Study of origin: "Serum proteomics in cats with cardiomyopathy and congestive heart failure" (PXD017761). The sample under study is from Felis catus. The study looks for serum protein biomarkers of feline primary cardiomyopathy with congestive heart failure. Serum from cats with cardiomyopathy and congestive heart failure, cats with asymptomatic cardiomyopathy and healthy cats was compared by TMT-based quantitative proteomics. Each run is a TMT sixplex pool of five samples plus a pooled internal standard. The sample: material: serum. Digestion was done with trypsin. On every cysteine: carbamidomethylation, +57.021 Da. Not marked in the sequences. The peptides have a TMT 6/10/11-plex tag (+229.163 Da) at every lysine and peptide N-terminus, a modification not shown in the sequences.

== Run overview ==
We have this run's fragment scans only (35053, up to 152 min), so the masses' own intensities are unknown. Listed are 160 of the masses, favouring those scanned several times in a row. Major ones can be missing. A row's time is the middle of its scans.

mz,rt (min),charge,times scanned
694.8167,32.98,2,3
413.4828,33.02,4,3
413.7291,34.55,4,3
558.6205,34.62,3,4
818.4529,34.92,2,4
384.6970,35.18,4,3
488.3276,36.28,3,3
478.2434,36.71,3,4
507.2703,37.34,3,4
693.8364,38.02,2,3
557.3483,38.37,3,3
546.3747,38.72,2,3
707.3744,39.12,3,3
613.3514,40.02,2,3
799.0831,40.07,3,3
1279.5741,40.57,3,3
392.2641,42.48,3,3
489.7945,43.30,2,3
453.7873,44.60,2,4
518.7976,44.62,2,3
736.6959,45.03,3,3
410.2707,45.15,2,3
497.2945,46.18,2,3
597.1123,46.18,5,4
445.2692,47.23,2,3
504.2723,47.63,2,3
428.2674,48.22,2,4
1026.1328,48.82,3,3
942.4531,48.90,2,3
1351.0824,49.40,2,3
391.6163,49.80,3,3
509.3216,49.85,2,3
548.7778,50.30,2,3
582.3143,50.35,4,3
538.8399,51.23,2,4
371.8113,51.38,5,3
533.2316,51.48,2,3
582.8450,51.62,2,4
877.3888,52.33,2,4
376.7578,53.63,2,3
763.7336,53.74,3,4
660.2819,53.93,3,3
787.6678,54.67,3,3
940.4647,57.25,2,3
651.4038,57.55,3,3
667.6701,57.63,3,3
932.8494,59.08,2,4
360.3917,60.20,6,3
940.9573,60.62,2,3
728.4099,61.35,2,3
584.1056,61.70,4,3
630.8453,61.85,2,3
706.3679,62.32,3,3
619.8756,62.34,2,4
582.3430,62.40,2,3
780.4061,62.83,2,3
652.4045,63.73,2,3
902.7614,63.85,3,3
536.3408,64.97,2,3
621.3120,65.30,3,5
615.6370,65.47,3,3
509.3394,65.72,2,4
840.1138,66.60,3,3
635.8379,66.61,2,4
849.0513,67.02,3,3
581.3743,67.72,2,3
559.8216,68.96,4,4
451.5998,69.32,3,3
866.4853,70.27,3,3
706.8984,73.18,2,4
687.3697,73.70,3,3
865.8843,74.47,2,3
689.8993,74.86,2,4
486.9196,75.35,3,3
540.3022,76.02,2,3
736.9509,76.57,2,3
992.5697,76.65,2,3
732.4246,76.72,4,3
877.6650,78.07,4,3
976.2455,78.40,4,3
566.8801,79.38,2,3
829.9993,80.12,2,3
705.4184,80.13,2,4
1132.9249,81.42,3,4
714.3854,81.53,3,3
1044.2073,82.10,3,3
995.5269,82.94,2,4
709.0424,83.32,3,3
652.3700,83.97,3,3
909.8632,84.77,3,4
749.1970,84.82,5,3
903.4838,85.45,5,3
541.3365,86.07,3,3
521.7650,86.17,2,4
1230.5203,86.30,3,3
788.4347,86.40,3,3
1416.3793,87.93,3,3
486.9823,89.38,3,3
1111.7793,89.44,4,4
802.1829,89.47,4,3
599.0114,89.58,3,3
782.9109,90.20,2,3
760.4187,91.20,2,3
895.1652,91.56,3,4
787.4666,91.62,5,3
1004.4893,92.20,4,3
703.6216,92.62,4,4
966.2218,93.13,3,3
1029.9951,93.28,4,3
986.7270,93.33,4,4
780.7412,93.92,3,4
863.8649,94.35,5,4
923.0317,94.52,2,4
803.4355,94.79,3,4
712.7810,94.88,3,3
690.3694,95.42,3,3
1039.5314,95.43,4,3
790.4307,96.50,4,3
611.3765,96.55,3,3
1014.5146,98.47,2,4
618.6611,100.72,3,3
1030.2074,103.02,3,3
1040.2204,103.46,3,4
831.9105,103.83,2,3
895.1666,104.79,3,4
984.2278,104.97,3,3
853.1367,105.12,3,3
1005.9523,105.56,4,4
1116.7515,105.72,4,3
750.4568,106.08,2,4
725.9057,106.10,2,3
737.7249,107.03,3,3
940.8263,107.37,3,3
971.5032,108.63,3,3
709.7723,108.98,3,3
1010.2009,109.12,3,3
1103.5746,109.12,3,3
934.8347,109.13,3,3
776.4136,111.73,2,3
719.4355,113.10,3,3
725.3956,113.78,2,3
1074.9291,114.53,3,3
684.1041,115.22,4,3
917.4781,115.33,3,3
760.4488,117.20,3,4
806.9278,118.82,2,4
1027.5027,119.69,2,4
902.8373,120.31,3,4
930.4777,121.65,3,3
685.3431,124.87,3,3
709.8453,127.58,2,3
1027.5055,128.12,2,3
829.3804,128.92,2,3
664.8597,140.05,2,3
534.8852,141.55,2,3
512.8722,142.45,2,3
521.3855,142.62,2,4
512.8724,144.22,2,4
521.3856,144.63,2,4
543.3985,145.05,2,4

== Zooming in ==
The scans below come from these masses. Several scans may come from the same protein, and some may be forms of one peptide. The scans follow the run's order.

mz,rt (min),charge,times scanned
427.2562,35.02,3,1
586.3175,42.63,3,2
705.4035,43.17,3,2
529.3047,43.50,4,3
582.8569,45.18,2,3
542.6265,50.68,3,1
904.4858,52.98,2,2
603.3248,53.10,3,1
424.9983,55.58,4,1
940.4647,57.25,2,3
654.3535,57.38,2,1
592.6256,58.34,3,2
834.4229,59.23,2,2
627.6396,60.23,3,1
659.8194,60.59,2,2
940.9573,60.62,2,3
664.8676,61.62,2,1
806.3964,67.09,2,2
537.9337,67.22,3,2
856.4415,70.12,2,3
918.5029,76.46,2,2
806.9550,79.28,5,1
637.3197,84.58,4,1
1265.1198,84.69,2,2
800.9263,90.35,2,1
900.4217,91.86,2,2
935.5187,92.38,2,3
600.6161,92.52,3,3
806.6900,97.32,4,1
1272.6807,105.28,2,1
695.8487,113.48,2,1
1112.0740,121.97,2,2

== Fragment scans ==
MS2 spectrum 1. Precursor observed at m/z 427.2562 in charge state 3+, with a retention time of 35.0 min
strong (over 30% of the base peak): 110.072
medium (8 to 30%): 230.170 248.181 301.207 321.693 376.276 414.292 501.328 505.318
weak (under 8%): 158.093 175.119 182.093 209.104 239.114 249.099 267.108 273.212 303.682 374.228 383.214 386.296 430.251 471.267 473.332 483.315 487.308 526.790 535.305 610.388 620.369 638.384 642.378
First choice: AISHHEK
ID confidence: almost certain, 99%
Could also be: -
Protein: Serotransferrin (TF, A0ABI7XZV6)
Fragment matches: 110.07: Imm-H, 230.17: intact tag, 239.11: int(HE-CO), 249.10: int(HE-H2O), 267.11: int(HE), 273.21: a1+, 301.21: b1+, 321.69: y3++, 376.28: y1+, 386.30: a2+, 414.29: b2+, 473.33: a3+, 483.32: b3-H2O+, 487.31: y2-H2O+, 501.33: b3+, 505.32: y2+, 610.39: a4+, 620.37: b4-H2O+, 638.38: b4+, 642.38: y3+

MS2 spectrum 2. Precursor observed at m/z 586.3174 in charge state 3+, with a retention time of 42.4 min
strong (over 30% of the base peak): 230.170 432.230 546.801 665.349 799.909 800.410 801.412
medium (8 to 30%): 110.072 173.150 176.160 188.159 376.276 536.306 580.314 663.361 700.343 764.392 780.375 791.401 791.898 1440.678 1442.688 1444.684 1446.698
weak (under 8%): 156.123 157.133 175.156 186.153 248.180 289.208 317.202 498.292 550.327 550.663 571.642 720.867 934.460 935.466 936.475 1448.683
First choice: SDTSKDECK
ID confidence: almost certain, 99%
Could also be: -
Protein: Serotransferrin (TF, A0ABI7XZV6)
Fragment matches: 230.17: intact tag, 289.21: a1+, 317.20: b1+, 376.28: y1+, 432.23: b2+, 536.31: y2+, 546.80: b6++, 580.31: p-H2O+++, 663.36: y7++, 665.35: y3+, 720.87: y8++, 780.38: y4+

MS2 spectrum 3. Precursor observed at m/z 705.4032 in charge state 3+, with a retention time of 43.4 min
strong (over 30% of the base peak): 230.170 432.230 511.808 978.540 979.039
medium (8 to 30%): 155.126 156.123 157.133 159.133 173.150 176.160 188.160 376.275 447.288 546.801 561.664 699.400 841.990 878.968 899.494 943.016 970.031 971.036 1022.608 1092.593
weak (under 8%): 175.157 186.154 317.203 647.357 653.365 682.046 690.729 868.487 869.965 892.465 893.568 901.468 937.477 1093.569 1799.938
Against scan 2, this peptide measures about 357.26 Da heavier. Shared peaks include scan 2's b1+, b2+, b6++ and y1+. Moved by the same mass, divided by the ion's charge: scan 2's y2+ to 893.57 (y3+ here), y3+ to 1022.61 (y4+ here), y7++ to 841.99 (y8++ here), y8++ to 899.49 (y9++ here).
First choice: SDTSKDECKK
ID confidence: almost certain, 99%
Could also be: -
Protein: Serotransferrin (TF, A0ABI7XZV6)
Fragment matches: 230.17: intact tag, 317.20: b1+, 376.28: y1+, 432.23: b2+, 447.29: y3++, 511.81: y4++, 546.80: b6++, 561.66: y8+++, 699.40: p-H2O+++, 841.99: y8++, 869.97: b9++, 893.57: y3+, 899.49: y9++, 1022.61: y4+, 1092.59: b6+

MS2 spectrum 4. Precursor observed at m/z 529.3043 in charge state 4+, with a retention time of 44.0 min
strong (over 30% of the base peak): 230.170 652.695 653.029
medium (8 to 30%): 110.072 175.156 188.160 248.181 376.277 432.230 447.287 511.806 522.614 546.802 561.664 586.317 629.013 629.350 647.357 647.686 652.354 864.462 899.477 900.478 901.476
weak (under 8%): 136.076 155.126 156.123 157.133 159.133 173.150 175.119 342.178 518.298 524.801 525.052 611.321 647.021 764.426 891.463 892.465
Same neutral mass as scan 3, in a different charge state. The peaks in common include scan 3's b2+, b6++, y1+, y3++, y4++ and y8+++.
First choice: SDTSKDECKK
ID confidence: highly likely, 90%
Could also be: -
Protein: Serotransferrin (TF, A0ABI7XZV6)
Fragment matches: 230.17: intact tag, 376.28: y1+, 432.23: b2+, 447.29: y3++, 511.81: y4++, 524.80: p-H2O++++, 525.05: p-NH3++++, 546.80: b6++, 561.66: y8+++, 611.32: b7++

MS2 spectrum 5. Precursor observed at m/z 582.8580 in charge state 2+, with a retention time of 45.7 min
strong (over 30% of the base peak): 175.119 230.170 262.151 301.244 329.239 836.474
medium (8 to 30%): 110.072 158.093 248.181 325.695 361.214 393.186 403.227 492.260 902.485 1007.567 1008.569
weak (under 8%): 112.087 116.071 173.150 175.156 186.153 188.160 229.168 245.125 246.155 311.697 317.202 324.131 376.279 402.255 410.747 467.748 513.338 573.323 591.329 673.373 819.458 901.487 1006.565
First choice: VPSHAVVAR
ID confidence: almost certain, 99%
Could also be: -
Protein: Serotransferrin (TF, A0ABI7XZV6)
Fragment matches: 110.07: Imm-H, 112.09: Imm-R-NH3, 158.09: y1-NH3+, 175.12: y1+, 230.17: intact tag, 246.16: y2+, 301.24: a1+, 325.70: b4++, 329.24: b1+, 361.21: b5++, 393.19: int(PSHA), 410.75: b6++, 492.26: int(PSHAV), 591.33: int(PSHAVV), 836.47: y8+

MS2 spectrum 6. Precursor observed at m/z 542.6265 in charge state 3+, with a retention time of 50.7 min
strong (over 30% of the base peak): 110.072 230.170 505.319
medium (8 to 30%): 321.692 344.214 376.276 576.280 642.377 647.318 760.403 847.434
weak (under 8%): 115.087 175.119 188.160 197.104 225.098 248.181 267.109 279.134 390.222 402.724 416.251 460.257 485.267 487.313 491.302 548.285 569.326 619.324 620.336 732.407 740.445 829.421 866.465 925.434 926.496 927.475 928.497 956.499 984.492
Relative to scan 1, the neutral mass is about 346.11 Da heavier. The peaks in common include scan 1's y1+, y2+, y3+ and y3++. Moved by the same mass: scan 1's b1+ to 647.32 (b3+ here), b2+ to 760.40 (b4+ here), b3+ to 847.43 (b5+ here), b4+ to 984.49 (b6+ here).
First choice: WCAISHHEK
ID confidence: almost certain, 99%
Could also be: -
Protein: Serotransferrin (TF, A0ABI7XZV6)
Fragment matches: 110.07: Imm-H, 197.10: int(SH-CO), 225.10: int(SH), 230.17: intact tag, 267.11: int(HE), 321.69: y3++, 376.28: y1+, 390.22: y4++, 416.25: b1+, 487.31: y2-H2O+, 505.32: y2+, 548.29: a2+, 576.28: b2+, 619.32: a3+, 642.38: y3+, 647.32: b3+, 732.41: a4+, 760.40: b4+, 829.42: b5-H2O+, 847.43: b5+, 866.47: y5+, 956.50: a6+, 984.49: b6+

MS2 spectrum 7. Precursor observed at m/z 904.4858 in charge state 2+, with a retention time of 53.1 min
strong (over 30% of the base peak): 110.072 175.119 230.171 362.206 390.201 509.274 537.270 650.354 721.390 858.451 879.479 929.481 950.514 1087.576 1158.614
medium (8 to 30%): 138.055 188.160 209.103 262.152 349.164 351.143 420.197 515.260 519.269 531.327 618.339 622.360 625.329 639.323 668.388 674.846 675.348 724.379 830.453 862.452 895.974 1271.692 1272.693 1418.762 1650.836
First choice: CFLAHAPNHAVVSR
ID confidence: almost certain, 99%
Could also be: -
Protein: Serotransferrin (TF, A0ABI7XZV6)
Fragment matches: 110.07: Imm-H, 175.12: y1+, 209.10: int(AH), 230.17: intact tag, 262.15: y2+, 349.16: int(PNH), 362.21: a1+, 390.20: b1+, 420.20: int(HAPN), 509.27: a2+, 519.27: int(PNHAV), 531.33: y5+, 537.27: b2+, 618.34: int(PNHAVV), 622.36: a3+, 639.32: b9++, 650.35: b3+, 668.39: y6+, 674.85: b10++, 675.35: b10++ M+1, 721.39: b4+, 724.38: b11++, 830.45: a5+, 858.45: b5+, 862.45: y8-NH3+, 879.48: y8+, 895.97: p-NH3++, 929.48: b6+, 950.51: y9+, 1087.58: y10+, 1158.61: y11+, 1271.69: y12+, 1272.69: y12+ M+1, 1418.76: y13+

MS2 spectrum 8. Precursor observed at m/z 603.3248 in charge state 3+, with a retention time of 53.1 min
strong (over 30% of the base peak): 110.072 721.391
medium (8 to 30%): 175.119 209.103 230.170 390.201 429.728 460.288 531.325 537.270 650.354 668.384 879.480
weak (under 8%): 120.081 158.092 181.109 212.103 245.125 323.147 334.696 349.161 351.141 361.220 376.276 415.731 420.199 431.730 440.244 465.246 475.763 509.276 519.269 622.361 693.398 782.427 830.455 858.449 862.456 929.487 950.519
Same neutral mass as scan 7, at another charge and at about the same time. The peaks in common include that scan's b4+, b5+, b6+, y1+, y5+, y6+, y8+ and y9+.
First choice: CFLAHAPNHAVVSR
ID confidence: almost certain, 99%
Could also be: -
Protein: Serotransferrin (TF, A0ABI7XZV6)
Fragment matches: 110.07: Imm-H, 120.08: Imm-F, 158.09: y1-NH3+, 175.12: y1+, 181.11: int(AH-CO), 209.10: int(AH), 212.10: int(PN), 230.17: intact tag, 245.13: y2-NH3+, 323.15: int(NHA), 334.70: y6++, 349.16: int(PNH), 361.22: y3+, 390.20: b1+, 420.20: int(HAPN), 429.73: b5++, 431.73: y8-NH3++, 440.24: y8++, 460.29: y4+, 465.25: b6++, 475.76: y9++, 509.28: a2+, 519.27: int(PNHAV), 531.33: y5+, 537.27: b2+, 622.36: a3+, 650.35: b3+, 668.38: y6+, 693.40: a4+, 721.39: b4+, 782.43: y7+, 830.46: a5+, 858.45: b5+, 862.46: y8-NH3+, 879.48: y8+, 929.49: b6+, 950.52: y9+

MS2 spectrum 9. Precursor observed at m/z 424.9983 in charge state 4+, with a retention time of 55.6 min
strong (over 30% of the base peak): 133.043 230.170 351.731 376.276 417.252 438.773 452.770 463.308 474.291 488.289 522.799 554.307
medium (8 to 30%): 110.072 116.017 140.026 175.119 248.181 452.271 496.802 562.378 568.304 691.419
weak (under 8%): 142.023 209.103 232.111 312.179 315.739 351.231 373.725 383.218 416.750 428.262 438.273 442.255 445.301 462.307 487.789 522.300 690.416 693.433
First choice: KDMAACVSK
ID confidence: almost certain, 99%
Could also be: -
Protein: Serotransferrin (TF, A0ABI7XZV6)
Fragment matches: 133.04: Imm-C(cam), 230.17: intact tag, 351.73: b2++, 376.28: y1+, 417.25: b3++, 445.30: y2-H2O+, 452.77: b4++, 463.31: y2+, 488.29: b5++, 562.38: y3+, 568.30: b6++

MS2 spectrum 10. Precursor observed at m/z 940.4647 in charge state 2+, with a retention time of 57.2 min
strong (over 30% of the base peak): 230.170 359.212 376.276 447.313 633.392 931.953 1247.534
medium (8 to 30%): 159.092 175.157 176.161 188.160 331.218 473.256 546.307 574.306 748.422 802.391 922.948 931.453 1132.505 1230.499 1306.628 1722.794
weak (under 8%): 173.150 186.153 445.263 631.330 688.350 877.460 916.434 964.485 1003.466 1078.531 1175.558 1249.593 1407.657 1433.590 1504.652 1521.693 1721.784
First choice: ENTGGNNSEDWAK
ID confidence: almost certain, 99%
Could also be: -
Protein: Serotransferrin (TF, A0ABI7XZV6)
Fragment matches: 159.09: Imm-W, 230.17: intact tag, 331.22: a1+, 359.21: b1+, 376.28: y1+, 445.26: a2+, 447.31: y2+, 473.26: b2+, 546.31: a3+, 574.31: b3+, 631.33: b4+, 633.39: y3+, 688.35: b5+, 748.42: y4+, 802.39: b6+, 877.46: y5+, 916.43: b7+, 931.45: p-H2O++, 931.95: p-NH3++, 964.49: y6+, 1003.47: b8+, 1078.53: y7+, 1132.51: b9+, 1175.56: y8-NH3+, 1230.50: b10-NH3+, 1247.53: b10+, 1249.59: y9+, 1306.63: y10+, 1407.66: y11+, 1504.65: b12+, 1521.69: y12+

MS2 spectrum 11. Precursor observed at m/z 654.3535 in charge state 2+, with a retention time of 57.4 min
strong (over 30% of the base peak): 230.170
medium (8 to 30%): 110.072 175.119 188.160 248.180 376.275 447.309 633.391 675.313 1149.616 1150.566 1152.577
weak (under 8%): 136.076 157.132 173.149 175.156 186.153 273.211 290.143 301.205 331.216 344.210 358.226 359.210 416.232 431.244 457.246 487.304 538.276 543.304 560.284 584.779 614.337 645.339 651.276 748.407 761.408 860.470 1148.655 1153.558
Against scan 10, this peptide measures about 572.22 Da lighter. The peaks in common include scan 10's y1+, y2+, y3+ and y4+. Moved by the same mass: that scan's b7+ to 344.21 (b1+ here), b8+ to 431.24 (b2+ here), b9+ to 560.28 (b3+ here), b10+ to 675.31 (b4+ here).
First choice: NSEDWAK
ID confidence: almost certain, 99%
Could also be: -
Protein: Serotransferrin (TF, A0ABI7XZV6)
Fragment matches: 230.17: intact tag, 344.21: b1+, 376.28: y1+, 431.24: b2+, 447.31: y2+, 560.28: b3+, 633.39: y3+, 645.34: p-H2O++, 675.31: b4+, 748.41: y4+

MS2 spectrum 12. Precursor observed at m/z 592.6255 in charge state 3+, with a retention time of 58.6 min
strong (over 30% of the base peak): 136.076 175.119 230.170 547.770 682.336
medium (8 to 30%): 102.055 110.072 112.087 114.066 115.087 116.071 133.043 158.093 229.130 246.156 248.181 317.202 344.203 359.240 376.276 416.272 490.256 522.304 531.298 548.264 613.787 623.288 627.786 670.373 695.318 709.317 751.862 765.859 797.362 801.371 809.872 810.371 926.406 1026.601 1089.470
First choice: SVDRYEDCYLAR
ID confidence: almost certain, 99%
Could also be: -
Protein: Serotransferrin (TF, A0ABI7XZV6)
Fragment matches: 102.06: Imm-E, 112.09: Imm-R-NH3, 133.04: Imm-C(cam), 136.08: Imm-Y, 158.09: y1-NH3+, 175.12: y1+, 229.13: y2-NH3+, 230.17: intact tag, 246.16: y2+, 317.20: b1+, 344.20: b4++, 359.24: y3+, 416.27: b2+, 490.26: b6++, 522.30: y4+, 531.30: b3+, 547.77: b7++, 623.29: y9++, 627.79: b8++, 670.37: b4-NH3+, 682.34: y5+, 709.32: b9++, 765.86: b10++, 797.36: y6+, 801.37: b11++, 926.41: y7+, 1089.47: y8+

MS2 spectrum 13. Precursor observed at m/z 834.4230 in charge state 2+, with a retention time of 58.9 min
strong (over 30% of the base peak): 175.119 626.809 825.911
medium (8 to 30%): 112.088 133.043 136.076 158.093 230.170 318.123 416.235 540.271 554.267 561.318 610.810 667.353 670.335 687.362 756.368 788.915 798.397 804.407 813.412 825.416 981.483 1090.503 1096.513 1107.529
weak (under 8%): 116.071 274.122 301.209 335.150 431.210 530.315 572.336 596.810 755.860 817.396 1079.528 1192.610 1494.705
First choice: ADRDQYELLCR
ID confidence: almost certain, 99%
Could also be: -
Protein: Serotransferrin (TF, A0ABI7XZV6)
Fragment matches: 112.09: Imm-R-NH3, 133.04: Imm-C(cam), 136.08: Imm-Y, 158.09: y1-NH3+, 175.12: y1+, 230.17: intact tag, 274.12: int(LC), 301.21: b1+, 318.12: y2-NH3+, 335.15: y2+, 416.24: b2+, 431.21: y3-NH3+, 554.27: b7++, 561.32: y4+, 572.34: b3+, 610.81: b8++, 626.81: y9++, 667.35: b9++, 670.34: b4-NH3+, 687.36: b4+, 798.40: b5-NH3+, 825.42: p-H2O++, 825.91: p-NH3++, 981.48: y7+, 1079.53: a7+, 1090.50: b7-NH3+, 1096.51: y8+, 1107.53: b7+

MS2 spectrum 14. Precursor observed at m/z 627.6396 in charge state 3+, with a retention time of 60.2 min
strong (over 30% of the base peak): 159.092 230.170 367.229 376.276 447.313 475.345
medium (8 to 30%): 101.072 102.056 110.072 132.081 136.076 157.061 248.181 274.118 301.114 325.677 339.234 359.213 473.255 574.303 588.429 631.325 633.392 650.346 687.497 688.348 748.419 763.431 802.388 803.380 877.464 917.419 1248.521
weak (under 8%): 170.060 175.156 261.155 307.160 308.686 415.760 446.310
Relative to scan 10, this peptide measures about 0.98 Da heavier. The peaks in common include scan 10's b4+, b5+, b6+, y1+, y2+, y3+, y4+ and y5+. Shifted by that mass: scan 10's b7+ to 917.42, b10+ to 1248.52.
First choice: ENTGGNN[Deamidated]SEDWAK
ID confidence: about even, 60%
Could also be: ENTGGN[Deamidated]NSEDWAK - less likely, 35%
The doubt is over which residue is modified.
Protein: Serotransferrin (TF, A0ABI7XZV6)
Fragment matches (first sequence): 102.06: Imm-E, 159.09: Imm-W, 230.17: intact tag, 308.69: y3-NH3++, 359.21: b1+, 376.28: y1+, 447.31: y2+, 473.26: b2+, 574.30: b3+, 631.33: b4+, 633.39: y3+, 688.35: b5+, 748.42: y4+, 802.39: b6+, 877.46: y5+, 917.42: b7+, 1248.52: b10+

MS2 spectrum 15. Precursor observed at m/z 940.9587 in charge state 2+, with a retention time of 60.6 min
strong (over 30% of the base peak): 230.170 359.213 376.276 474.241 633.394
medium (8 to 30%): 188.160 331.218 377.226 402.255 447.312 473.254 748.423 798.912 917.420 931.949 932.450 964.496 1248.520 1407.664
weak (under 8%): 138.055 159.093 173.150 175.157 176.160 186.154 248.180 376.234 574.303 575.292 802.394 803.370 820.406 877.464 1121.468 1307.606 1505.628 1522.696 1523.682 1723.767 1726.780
Relative to scan 10, the neutral mass is about 0.99 Da heavier. Recurring here: scan 10's b3+, b6+, y1+, y2+, y3+, y4+, y5+ and y6+. Moved by the same mass: scan 10's b7+ to 917.42, b10+ to 1248.52, b12+ to 1505.63, y10+ to 1307.61, y12+ to 1522.70.
First choice: ENTGGNN[Deamidated]SEDWAK
ID confidence: more likely than not, 70%
Could also be: EN[Deamidated]TGGNNSEDWAK - less likely, 20%; ENTGGN[Deamidated]NSEDWAK - less likely, 5%
The doubt is over which residue is modified.
Protein: Serotransferrin (TF, A0ABI7XZV6)
Fragment matches (first sequence): 159.09: Imm-W, 230.17: intact tag, 331.22: a1+, 359.21: b1+, 376.28: y1+, 447.31: y2+, 473.25: b2+, 474.24: y6-NH3++, 574.30: b3+, 633.39: y3+, 748.42: y4+, 802.39: b6+, 877.46: y5+, 917.42: b7+, 931.95: p-H2O++, 932.45: p-NH3++, 964.50: y6+, 1248.52: b10+, 1307.61: y10+, 1505.63: b12+, 1522.70: y12+

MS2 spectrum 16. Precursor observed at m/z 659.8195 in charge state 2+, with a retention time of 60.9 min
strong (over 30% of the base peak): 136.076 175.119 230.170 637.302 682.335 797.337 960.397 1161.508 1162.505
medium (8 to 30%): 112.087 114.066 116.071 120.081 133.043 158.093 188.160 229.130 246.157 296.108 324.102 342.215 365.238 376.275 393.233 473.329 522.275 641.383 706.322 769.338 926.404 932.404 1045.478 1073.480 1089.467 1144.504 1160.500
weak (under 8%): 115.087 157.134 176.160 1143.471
Relative to scan 12, this peptide measures about 457.23 Da lighter. Recurring here: that scan's y1+, y2+, y5+ and y7+.
First choice: YEDCYLAR
ID confidence: almost certain, 99%
Could also be: -
Protein: Serotransferrin (TF, A0ABI7XZV6)
Fragment matches: 112.09: Imm-R-NH3, 133.04: Imm-C(cam), 136.08: Imm-Y, 158.09: y1-NH3+, 175.12: y1+, 229.13: y2-NH3+, 230.17: intact tag, 246.16: y2+, 296.11: int(CY-CO), 324.10: int(CY), 342.22: y3-NH3+, 365.24: a1+, 393.23: b1+, 522.28: b2+, 637.30: b3+, 682.34: y5+, 769.34: a4+, 797.34: b4+, 926.40: y7+, 932.40: a5+, 960.40: b5+, 1045.48: a6+, 1073.48: b6+

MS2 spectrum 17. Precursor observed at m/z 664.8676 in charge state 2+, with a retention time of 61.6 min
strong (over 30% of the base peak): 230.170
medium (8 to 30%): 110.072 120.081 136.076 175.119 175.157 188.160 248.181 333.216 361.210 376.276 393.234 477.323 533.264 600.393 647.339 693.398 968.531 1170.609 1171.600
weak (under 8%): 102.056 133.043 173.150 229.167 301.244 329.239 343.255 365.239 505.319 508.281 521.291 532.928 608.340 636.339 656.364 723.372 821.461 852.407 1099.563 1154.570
First choice: MFQSETK
ID confidence: almost certain, 99%
Could also be: -
Protein: Serotransferrin (TF, A0ABI7XZV6)
Fragment matches: 102.06: Imm-E, 120.08: Imm-F, 230.17: intact tag, 333.22: a1+, 361.21: b1+, 376.28: y1+, 477.32: y2+, 508.28: b2+, 608.34: a3+, 636.34: b3+, 693.40: y4+, 723.37: b4+, 821.46: y5+, 852.41: b5+, 968.53: y6+

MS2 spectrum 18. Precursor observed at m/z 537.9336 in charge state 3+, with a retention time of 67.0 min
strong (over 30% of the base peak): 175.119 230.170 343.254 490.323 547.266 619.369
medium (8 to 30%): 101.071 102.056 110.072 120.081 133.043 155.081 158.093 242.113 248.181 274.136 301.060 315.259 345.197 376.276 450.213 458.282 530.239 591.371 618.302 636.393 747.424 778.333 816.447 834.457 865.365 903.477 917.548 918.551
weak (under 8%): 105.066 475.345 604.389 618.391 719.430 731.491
First choice: IFEQSCAPGSMR
ID confidence: almost certain, 99%
Could also be: -
Protein: Serotransferrin (TF, A0ABI7XZV6)
Fragment matches: 101.07: Imm-Q, 102.06: Imm-E, 120.08: Imm-F, 133.04: Imm-C(cam), 155.08: int(PG), 158.09: y1-NH3+, 175.12: y1+, 230.17: intact tag, 242.11: int(PGS), 274.14: y5++, 315.26: a1+, 343.25: b1+, 450.21: y4+, 490.32: b2+, 530.24: y5-NH3+, 547.27: y5+, 591.37: a3+, 618.30: y6+, 619.37: b3+, 719.43: a4+, 747.42: b4+, 778.33: y7+, 816.45: b5-H2O+, 834.46: b5+, 865.37: y8+

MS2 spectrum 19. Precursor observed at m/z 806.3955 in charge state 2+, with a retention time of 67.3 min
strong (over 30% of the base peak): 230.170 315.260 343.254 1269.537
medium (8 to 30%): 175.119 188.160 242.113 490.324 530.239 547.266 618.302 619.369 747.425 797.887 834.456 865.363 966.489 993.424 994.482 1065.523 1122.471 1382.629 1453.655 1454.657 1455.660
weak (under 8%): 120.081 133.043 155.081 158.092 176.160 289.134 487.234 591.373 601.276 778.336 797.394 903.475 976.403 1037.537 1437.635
Same neutral mass as scan 18, at another charge and at about the same time. Recurring here: scan 18's b3+, b4+, b5+, y1+, y5+, y6+, y7+ and y8+.
First choice: IFEQSCAPGSMR
ID confidence: almost certain, 99%
Could also be: -
Protein: Serotransferrin (TF, A0ABI7XZV6)
Fragment matches: 120.08: Imm-F, 133.04: Imm-C(cam), 155.08: int(PG), 158.09: y1-NH3+, 175.12: y1+, 230.17: intact tag, 242.11: int(PGS), 289.13: y2-NH3+, 315.26: a1+, 343.25: b1+, 490.32: b2+, 530.24: y5-NH3+, 547.27: y5+, 591.37: a3+, 601.28: y6-NH3+, 618.30: y6+, 619.37: b3+, 747.43: b4+, 778.34: y7+, 797.39: p-H2O++, 797.89: p-NH3++, 834.46: b5+, 865.36: y8+, 966.49: a6+, 976.40: y9-NH3+, 993.42: y9+, 994.48: b6+, 1065.52: b7+, 1122.47: y10+, 1269.54: y11+

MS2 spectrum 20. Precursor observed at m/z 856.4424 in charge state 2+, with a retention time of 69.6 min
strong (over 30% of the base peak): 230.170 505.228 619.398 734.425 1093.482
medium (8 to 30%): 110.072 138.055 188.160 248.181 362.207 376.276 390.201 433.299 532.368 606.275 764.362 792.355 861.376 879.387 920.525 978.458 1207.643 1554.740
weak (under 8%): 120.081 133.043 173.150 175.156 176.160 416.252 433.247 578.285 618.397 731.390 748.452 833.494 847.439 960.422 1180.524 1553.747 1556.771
First choice: CDTWSVN[Deamidated]SVGK
ID confidence: almost certain, 99%
Could also be: -
Protein: Serotransferrin (TF, A0ABI7XZV6)
Fragment matches: 133.04: Imm-C(cam), 230.17: intact tag, 362.21: a1+, 376.28: y1+, 390.20: b1+, 433.30: y2+, 505.23: b2+, 532.37: y3+, 578.29: a3+, 606.28: b3+, 619.40: y4+, 734.43: y5+, 764.36: a4+, 792.36: b4+, 833.49: y6+, 847.44: p-H2O++, 861.38: b5-H2O+, 879.39: b5+, 920.53: y7+, 978.46: b6+, 1093.48: b7+, 1180.52: b8+, 1207.64: y9+

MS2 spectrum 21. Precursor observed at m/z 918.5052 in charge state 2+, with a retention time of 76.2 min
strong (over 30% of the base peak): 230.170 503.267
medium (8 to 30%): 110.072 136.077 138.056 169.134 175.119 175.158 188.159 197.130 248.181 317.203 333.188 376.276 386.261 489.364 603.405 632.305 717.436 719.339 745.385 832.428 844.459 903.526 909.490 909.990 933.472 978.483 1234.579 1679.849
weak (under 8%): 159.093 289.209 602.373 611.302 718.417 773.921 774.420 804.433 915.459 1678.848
First choice: SADESLTWNNLK
ID confidence: highly likely, 90%
Could also be: -
Protein: Serotransferrin (TF, A0ABI7XZV6)
Fragment matches: 159.09: Imm-W, 230.17: intact tag, 289.21: a1+, 317.20: b1+, 376.28: y1+, 489.36: y2+, 503.27: b3+, 603.41: y3+, 632.31: b4+, 717.44: y4+, 719.34: b5+, 804.43: a6+, 832.43: b6+, 903.53: y5+, 909.49: p-H2O++, 909.99: p-NH3++, 915.46: b7-H2O+, 933.47: b7+

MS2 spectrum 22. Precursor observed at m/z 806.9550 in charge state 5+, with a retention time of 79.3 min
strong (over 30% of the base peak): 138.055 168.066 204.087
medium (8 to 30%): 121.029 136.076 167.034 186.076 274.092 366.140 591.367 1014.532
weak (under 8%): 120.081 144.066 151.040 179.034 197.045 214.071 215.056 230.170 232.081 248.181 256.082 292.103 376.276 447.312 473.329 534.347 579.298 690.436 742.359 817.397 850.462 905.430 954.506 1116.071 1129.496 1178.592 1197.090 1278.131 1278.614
First choice: N[Glycan:HexNAc4Hex5NeuAc2]SSLCALCVGSAK at M+1
ID confidence: highly likely, 90%
Could also be: -
Protein: Serotransferrin (TF, A0ABI7XZV6)
Fragment matches: 138.06: HexNAc fragment oxonium, 144.07: HexNAc fragment oxonium, 168.07: HexNAc-2H2O oxonium, 186.08: HexNAc-H2O oxonium, 204.09: HexNAc oxonium, 230.17: intact tag, 274.09: NeuAc-H2O oxonium, 292.10: NeuAc oxonium, 366.14: HexHexNAc oxonium, 376.28: y1+, 447.31: y2+, 534.35: y3+, 591.37: y4+, 690.44: y5+, 850.46: y6+, 1014.53: Y1++, 1116.07: Y2++, 1197.09: Y3++, 1278.13: Y4++

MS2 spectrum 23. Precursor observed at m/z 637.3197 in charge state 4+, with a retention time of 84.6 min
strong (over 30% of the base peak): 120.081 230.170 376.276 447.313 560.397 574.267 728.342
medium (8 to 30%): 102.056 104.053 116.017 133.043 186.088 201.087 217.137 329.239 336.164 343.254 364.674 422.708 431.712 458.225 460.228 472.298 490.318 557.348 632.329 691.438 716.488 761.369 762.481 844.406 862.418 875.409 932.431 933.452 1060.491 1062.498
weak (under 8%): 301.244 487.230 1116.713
First choice: IECETAESTEDCIAM[Oxidation]IAK at M+1
ID confidence: highly likely, 90%
Could also be: -
Protein: Serotransferrin (TF, A0ABI7XZV6)
Fragment matches: 102.06: Imm-E, 104.05: Imm-M, 133.04: Imm-C(cam), 201.09: int(AE), 230.17: intact tag, 343.25: b1+, 376.28: y1+, 447.31: y2+, 472.30: b2+, 560.40: y3+, 632.33: b3+, 761.37: b4+, 844.41: b5-H2O+, 862.42: b5+, 933.45: b6+, 1062.50: b7+

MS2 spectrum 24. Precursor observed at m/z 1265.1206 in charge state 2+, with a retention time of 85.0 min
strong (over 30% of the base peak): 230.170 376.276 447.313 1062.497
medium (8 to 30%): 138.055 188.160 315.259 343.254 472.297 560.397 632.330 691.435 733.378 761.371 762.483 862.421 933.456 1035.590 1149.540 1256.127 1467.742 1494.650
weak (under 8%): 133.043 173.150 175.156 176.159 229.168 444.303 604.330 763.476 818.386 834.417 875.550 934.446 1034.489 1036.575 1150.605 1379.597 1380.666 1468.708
First choice: IECETAESTEDCIAMIAK
ID confidence: almost certain, 99%
Could also be: -
Protein: Serotransferrin (TF, A0ABI7XZV6)
Fragment matches: 133.04: Imm-C(cam), 230.17: intact tag, 315.26: a1+, 343.25: b1+, 376.28: y1+, 444.30: a2+, 447.31: y2+, 472.30: b2+, 560.40: y3+, 604.33: a3+, 632.33: b3+, 691.44: y4+, 733.38: a4+, 761.37: b4+, 762.48: y5+, 834.42: y13++, 862.42: b5+, 875.55: y6+, 933.46: b6+, 1035.59: y7+, 1062.50: b7+, 1149.54: b8+, 1150.61: y8+, 1256.13: p-H2O++, 1467.74: y11+, 1494.65: b11+

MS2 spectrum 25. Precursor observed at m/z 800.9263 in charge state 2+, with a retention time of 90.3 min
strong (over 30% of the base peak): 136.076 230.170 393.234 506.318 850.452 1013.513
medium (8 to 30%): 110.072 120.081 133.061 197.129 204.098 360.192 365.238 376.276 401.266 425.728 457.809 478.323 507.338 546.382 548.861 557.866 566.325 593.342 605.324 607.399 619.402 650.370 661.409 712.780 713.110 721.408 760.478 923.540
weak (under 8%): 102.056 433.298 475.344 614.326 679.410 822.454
First choice: SYLGAEYITAVAN
ID confidence: almost certain, 98%
Could also be: -
Protein: Serotransferrin (TF, A0ABI7XZV6)
Fragment matches: 102.06: Imm-E, 133.06: y1+, 136.08: Imm-Y, 204.10: y2+, 230.17: intact tag, 650.37: b4+, 721.41: b5+, 822.45: a6+, 850.45: b6+, 1013.51: b7+

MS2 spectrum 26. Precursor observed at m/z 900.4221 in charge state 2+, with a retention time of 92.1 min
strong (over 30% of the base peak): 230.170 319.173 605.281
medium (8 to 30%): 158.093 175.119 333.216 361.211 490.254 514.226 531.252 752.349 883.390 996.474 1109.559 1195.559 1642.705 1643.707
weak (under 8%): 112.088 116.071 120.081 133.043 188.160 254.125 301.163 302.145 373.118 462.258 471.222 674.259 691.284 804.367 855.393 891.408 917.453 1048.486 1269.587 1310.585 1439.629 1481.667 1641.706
First choice: MEDFMLLCPDGSR
ID confidence: almost certain, 99%
Could also be: -
Protein: Serotransferrin (TF, A0ABI7XZV6)
Fragment matches: 112.09: Imm-R-NH3, 120.08: Imm-F, 133.04: Imm-C(cam), 158.09: y1-NH3+, 175.12: y1+, 230.17: intact tag, 301.16: y3-H2O+, 302.15: y3-NH3+, 319.17: y3+, 333.22: a1+, 361.21: b1+, 373.12: int(CPD), 462.26: a2+, 490.25: b2+, 514.23: y5-NH3+, 531.25: y5+, 605.28: b3+, 674.26: y6-NH3+, 691.28: y6+, 752.35: b4+, 804.37: y7+, 855.39: a5+, 883.39: b5+, 891.41: p-H2O++, 917.45: y8+, 996.47: b6+, 1048.49: y9+, 1109.56: b7+, 1195.56: y10+, 1269.59: b8+, 1310.59: y11+, 1439.63: y12+, 1481.67: b10+

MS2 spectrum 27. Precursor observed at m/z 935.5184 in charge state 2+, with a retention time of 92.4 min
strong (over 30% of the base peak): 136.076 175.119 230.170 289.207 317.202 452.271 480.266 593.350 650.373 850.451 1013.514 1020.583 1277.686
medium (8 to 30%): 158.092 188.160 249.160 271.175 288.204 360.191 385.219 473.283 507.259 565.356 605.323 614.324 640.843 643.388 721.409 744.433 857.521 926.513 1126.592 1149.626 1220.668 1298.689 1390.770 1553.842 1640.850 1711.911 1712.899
Relative to scan 25, the neutral mass is about 269.18 Da heavier. The peaks in common include scan 25's b4+, b5+, b6+ and b7+. Shifted by that mass: scan 25's y2+ to 473.28 (y4+ here).
First choice: SYLGAEYITAVANLR
ID confidence: almost certain, 99%
Could also be: -
Protein: Serotransferrin (TF, A0ABI7XZV6)
Fragment matches: 136.08: Imm-Y, 158.09: y1-NH3+, 175.12: y1+, 230.17: intact tag, 271.18: y2-NH3+, 288.20: y2+, 289.21: a1+, 317.20: b1+, 385.22: y3-NH3+, 452.27: a2+, 473.28: y4+, 480.27: b2+, 565.36: a3+, 593.35: b3+, 643.39: y6+, 650.37: b4+, 721.41: b5+, 744.43: y7+, 850.45: b6+, 857.52: y8+, 926.51: p-H2O++, 1013.51: b7+, 1020.58: y9+, 1126.59: b8+, 1149.63: y10+, 1220.67: y11+, 1277.69: y12+, 1298.69: b10+, 1390.77: y13+, 1553.84: y14+

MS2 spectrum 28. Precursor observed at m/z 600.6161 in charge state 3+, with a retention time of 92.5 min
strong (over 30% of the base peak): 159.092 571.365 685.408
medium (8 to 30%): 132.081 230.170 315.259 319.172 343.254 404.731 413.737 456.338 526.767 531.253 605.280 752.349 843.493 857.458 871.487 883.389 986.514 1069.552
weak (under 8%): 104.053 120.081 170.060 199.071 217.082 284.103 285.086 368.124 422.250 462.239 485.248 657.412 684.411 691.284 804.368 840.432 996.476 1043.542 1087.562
Same neutral mass as scan 26, at another charge and at about the same time. Shared peaks include that scan's b3+, b4+, b5+, b6+, y3+, y5+, y6+ and y7+.
First choice: MEDFMLLCPDGSR
ID confidence: highly likely, 90%
Could also be: -
Protein: Serotransferrin (TF, A0ABI7XZV6)
Fragment matches: 104.05: Imm-M, 120.08: Imm-F, 230.17: intact tag, 319.17: y3+, 531.25: y5+, 605.28: b3+, 691.28: y6+, 752.35: b4+, 804.37: y7+, 883.39: b5+, 996.48: b6+

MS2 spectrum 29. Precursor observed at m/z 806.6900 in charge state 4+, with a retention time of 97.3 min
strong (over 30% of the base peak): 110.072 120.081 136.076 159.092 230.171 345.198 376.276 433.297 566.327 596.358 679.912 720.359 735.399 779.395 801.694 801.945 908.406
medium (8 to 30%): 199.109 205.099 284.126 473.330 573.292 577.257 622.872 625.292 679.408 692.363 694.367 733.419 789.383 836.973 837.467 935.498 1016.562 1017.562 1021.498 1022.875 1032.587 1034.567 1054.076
First choice: SVGGKEDLIWELLNQAQEHYGK + a sodium ion in place of a proton (+21.982 Da) (site open)
ID confidence: about even, 40%
Could also be: other - about even, 60%
Protein: Serotransferrin (TF, A0ABI7XZV6), if the peptide is right
Fragment matches: 110.07: Imm-H, 136.08: Imm-Y, 159.09: Imm-W, 230.17: intact tag, 376.28: y1+, 433.30: y2+, 566.33: b7++, 596.36: y3+, 622.87: b8++, 679.41: b9++, 679.91: b9++ M+1, 733.42: y4+, 836.97: b11++

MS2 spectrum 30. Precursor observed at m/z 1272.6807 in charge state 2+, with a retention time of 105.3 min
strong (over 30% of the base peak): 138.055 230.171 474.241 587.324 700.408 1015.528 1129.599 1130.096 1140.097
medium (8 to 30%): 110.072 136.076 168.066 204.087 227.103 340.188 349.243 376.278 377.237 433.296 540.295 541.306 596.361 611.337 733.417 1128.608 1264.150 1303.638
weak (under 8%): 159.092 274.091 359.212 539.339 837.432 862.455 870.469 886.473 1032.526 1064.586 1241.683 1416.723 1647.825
First choice: EDLIWELLNQAQEHYGK
ID confidence: almost certain, 99%
Could also be: -
Protein: Serotransferrin (TF, A0ABI7XZV6)
Fragment matches: 110.07: Imm-H, 136.08: Imm-Y, 159.09: Imm-W, 230.17: intact tag, 359.21: b1+, 376.28: y1+, 433.30: y2+, 474.24: b2+, 587.32: b3+, 596.36: y3+, 700.41: b4+, 733.42: y4+, 862.46: y5+, 886.47: b5+, 1015.53: b6+, 1128.61: b7+, 1241.68: b8+, 1264.15: p-NH3++, 1303.64: y9+, 1416.72: y10+

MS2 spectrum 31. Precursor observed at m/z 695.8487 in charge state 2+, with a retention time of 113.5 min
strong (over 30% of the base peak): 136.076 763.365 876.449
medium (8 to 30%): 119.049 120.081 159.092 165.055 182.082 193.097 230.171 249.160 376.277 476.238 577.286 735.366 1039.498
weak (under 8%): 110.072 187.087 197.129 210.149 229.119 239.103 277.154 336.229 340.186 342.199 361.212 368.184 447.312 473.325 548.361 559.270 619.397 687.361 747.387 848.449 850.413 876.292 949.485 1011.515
First choice: MDTWLYLGY
ID confidence: almost certain, 99%
Could also be: -
Protein: Serotransferrin (TF, A0ABI7XZV6)
Fragment matches: 136.08: Imm-Y, 159.09: Imm-W, 182.08: y1+, 230.17: intact tag, 239.10: y2+, 249.16: int(LY-CO), 277.15: int(LY), 361.21: b1+, 476.24: b2+, 559.27: b3-H2O+, 577.29: b3+, 735.37: a4+, 763.37: b4+, 848.45: a5+, 876.45: b5+

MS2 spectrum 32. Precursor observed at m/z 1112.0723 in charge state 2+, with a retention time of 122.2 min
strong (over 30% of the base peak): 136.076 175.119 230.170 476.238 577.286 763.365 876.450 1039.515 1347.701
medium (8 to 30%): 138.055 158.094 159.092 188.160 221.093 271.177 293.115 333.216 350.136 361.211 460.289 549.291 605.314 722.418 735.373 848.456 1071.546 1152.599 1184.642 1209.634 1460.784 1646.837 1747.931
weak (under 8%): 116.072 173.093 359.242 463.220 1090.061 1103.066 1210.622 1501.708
Compared with scan 31, the neutral mass is about 832.45 Da heavier. Shared peaks include scan 31's b1+, b2+, b3+, b4+ and b5+. Shifted by that mass: scan 31's y2+ to 1071.55 (y9+ here).
First choice: MDTWLYLGYEYVTALR
ID confidence: almost certain, 99%
Could also be: -
Protein: Serotransferrin (TF, A0ABI7XZV6)
Fragment matches: 136.08: Imm-Y, 158.09: y1-NH3+, 159.09: Imm-W, 173.09: int(TA), 175.12: y1+, 221.09: int(GY), 230.17: intact tag, 271.18: y2-NH3+, 293.12: int(YE), 333.22: a1+, 350.14: int(GYE), 359.24: y3+, 361.21: b1+, 460.29: y4+, 463.22: int(LGYE), 476.24: b2+, 549.29: a3+, 577.29: b3+, 722.42: y6+, 735.37: a4+, 763.37: b4+, 848.46: a5+, 876.45: b5+, 1039.52: b6+, 1071.55: y9+, 1103.07: p-H2O++, 1152.60: b7+, 1184.64: y10+, 1209.63: b8+, 1347.70: y11+, 1460.78: y12+

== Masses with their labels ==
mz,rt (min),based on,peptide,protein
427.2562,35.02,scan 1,AISHHEK,Serotransferrin (A0ABI7XZV6)
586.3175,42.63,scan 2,SDTSKDECK,Serotransferrin (A0ABI7XZV6)
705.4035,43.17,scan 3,SDTSKDECKK,Serotransferrin (A0ABI7XZV6)
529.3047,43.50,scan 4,SDTSKDECKK,Serotransferrin (A0ABI7XZV6)
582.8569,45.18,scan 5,VPSHAVVAR,Serotransferrin (A0ABI7XZV6)
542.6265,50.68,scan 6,WCAISHHEK,Serotransferrin (A0ABI7XZV6)
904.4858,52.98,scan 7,CFLAHAPNHAVVSR,Serotransferrin (A0ABI7XZV6)
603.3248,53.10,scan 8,CFLAHAPNHAVVSR,Serotransferrin (A0ABI7XZV6)
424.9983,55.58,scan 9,KDMAACVSK,Serotransferrin (A0ABI7XZV6)
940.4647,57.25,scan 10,ENTGGNNSEDWAK,Serotransferrin (A0ABI7XZV6)
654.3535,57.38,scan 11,NSEDWAK,Serotransferrin (A0ABI7XZV6)
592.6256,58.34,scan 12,SVDRYEDCYLAR,Serotransferrin (A0ABI7XZV6)
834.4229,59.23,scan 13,ADRDQYELLCR,Serotransferrin (A0ABI7XZV6)
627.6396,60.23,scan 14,ENTGGNN[Deamidated]SEDWAK (site uncertain),Serotransferrin (A0ABI7XZV6)
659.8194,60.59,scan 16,YEDCYLAR,Serotransferrin (A0ABI7XZV6)
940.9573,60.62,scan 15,ENTGGNN[Deamidated]SEDWAK (site uncertain),Serotransferrin (A0ABI7XZV6)
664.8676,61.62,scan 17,MFQSETK,Serotransferrin (A0ABI7XZV6)
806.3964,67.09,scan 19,IFEQSCAPGSMR,Serotransferrin (A0ABI7XZV6)
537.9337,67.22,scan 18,IFEQSCAPGSMR,Serotransferrin (A0ABI7XZV6)
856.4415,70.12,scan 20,CDTWSVN[Deamidated]SVGK,Serotransferrin (A0ABI7XZV6)
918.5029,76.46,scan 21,SADESLTWNNLK,Serotransferrin (A0ABI7XZV6)
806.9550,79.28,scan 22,N[Glycan:HexNAc4Hex5NeuAc2]SSLCALCVGSAK at M+1,Serotransferrin (A0ABI7XZV6)
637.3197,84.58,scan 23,IECETAESTEDCIAM[Oxidation]IAK at M+1,Serotransferrin (A0ABI7XZV6)
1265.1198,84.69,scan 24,IECETAESTEDCIAMIAK,Serotransferrin (A0ABI7XZV6)
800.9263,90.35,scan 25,SYLGAEYITAVAN,Serotransferrin (A0ABI7XZV6)
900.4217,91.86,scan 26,MEDFMLLCPDGSR,Serotransferrin (A0ABI7XZV6)
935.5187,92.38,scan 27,SYLGAEYITAVANLR,Serotransferrin (A0ABI7XZV6)
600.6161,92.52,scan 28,MEDFMLLCPDGSR,Serotransferrin (A0ABI7XZV6)
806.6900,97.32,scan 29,"SVGGKEDLIWELLNQAQEHYGK plus a sodium ion in place of a proton (+21.982 Da), site not determined (only a guess)","Serotransferrin (A0ABI7XZV6), if the peptide is right"
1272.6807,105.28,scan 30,EDLIWELLNQAQEHYGK,Serotransferrin (A0ABI7XZV6)
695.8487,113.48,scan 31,MDTWLYLGY,Serotransferrin (A0ABI7XZV6)
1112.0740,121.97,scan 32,MDTWLYLGYEYVTALR,Serotransferrin (A0ABI7XZV6)

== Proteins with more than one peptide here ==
- Scans 1, 2, 3, 4, 5, 6, 7, 8, 9, 10, 11, 12, 13, 14, 15, 16, 17, 18, 19, 20, 21, 22, 23, 24, 25, 26, 27, 28, 30, 31 and 32: 24 peptides of Serotransferrin (TF, A0ABI7XZV6). These scans cover residues 242-252, 258-278, 284-300, 333-348, 356-365, 368-376, 379-407, 460-471, 505-529, 569-581, 585-597, 606-628, 650-656 and 678-692 of its 708 residues. Scan 29 may belong here too.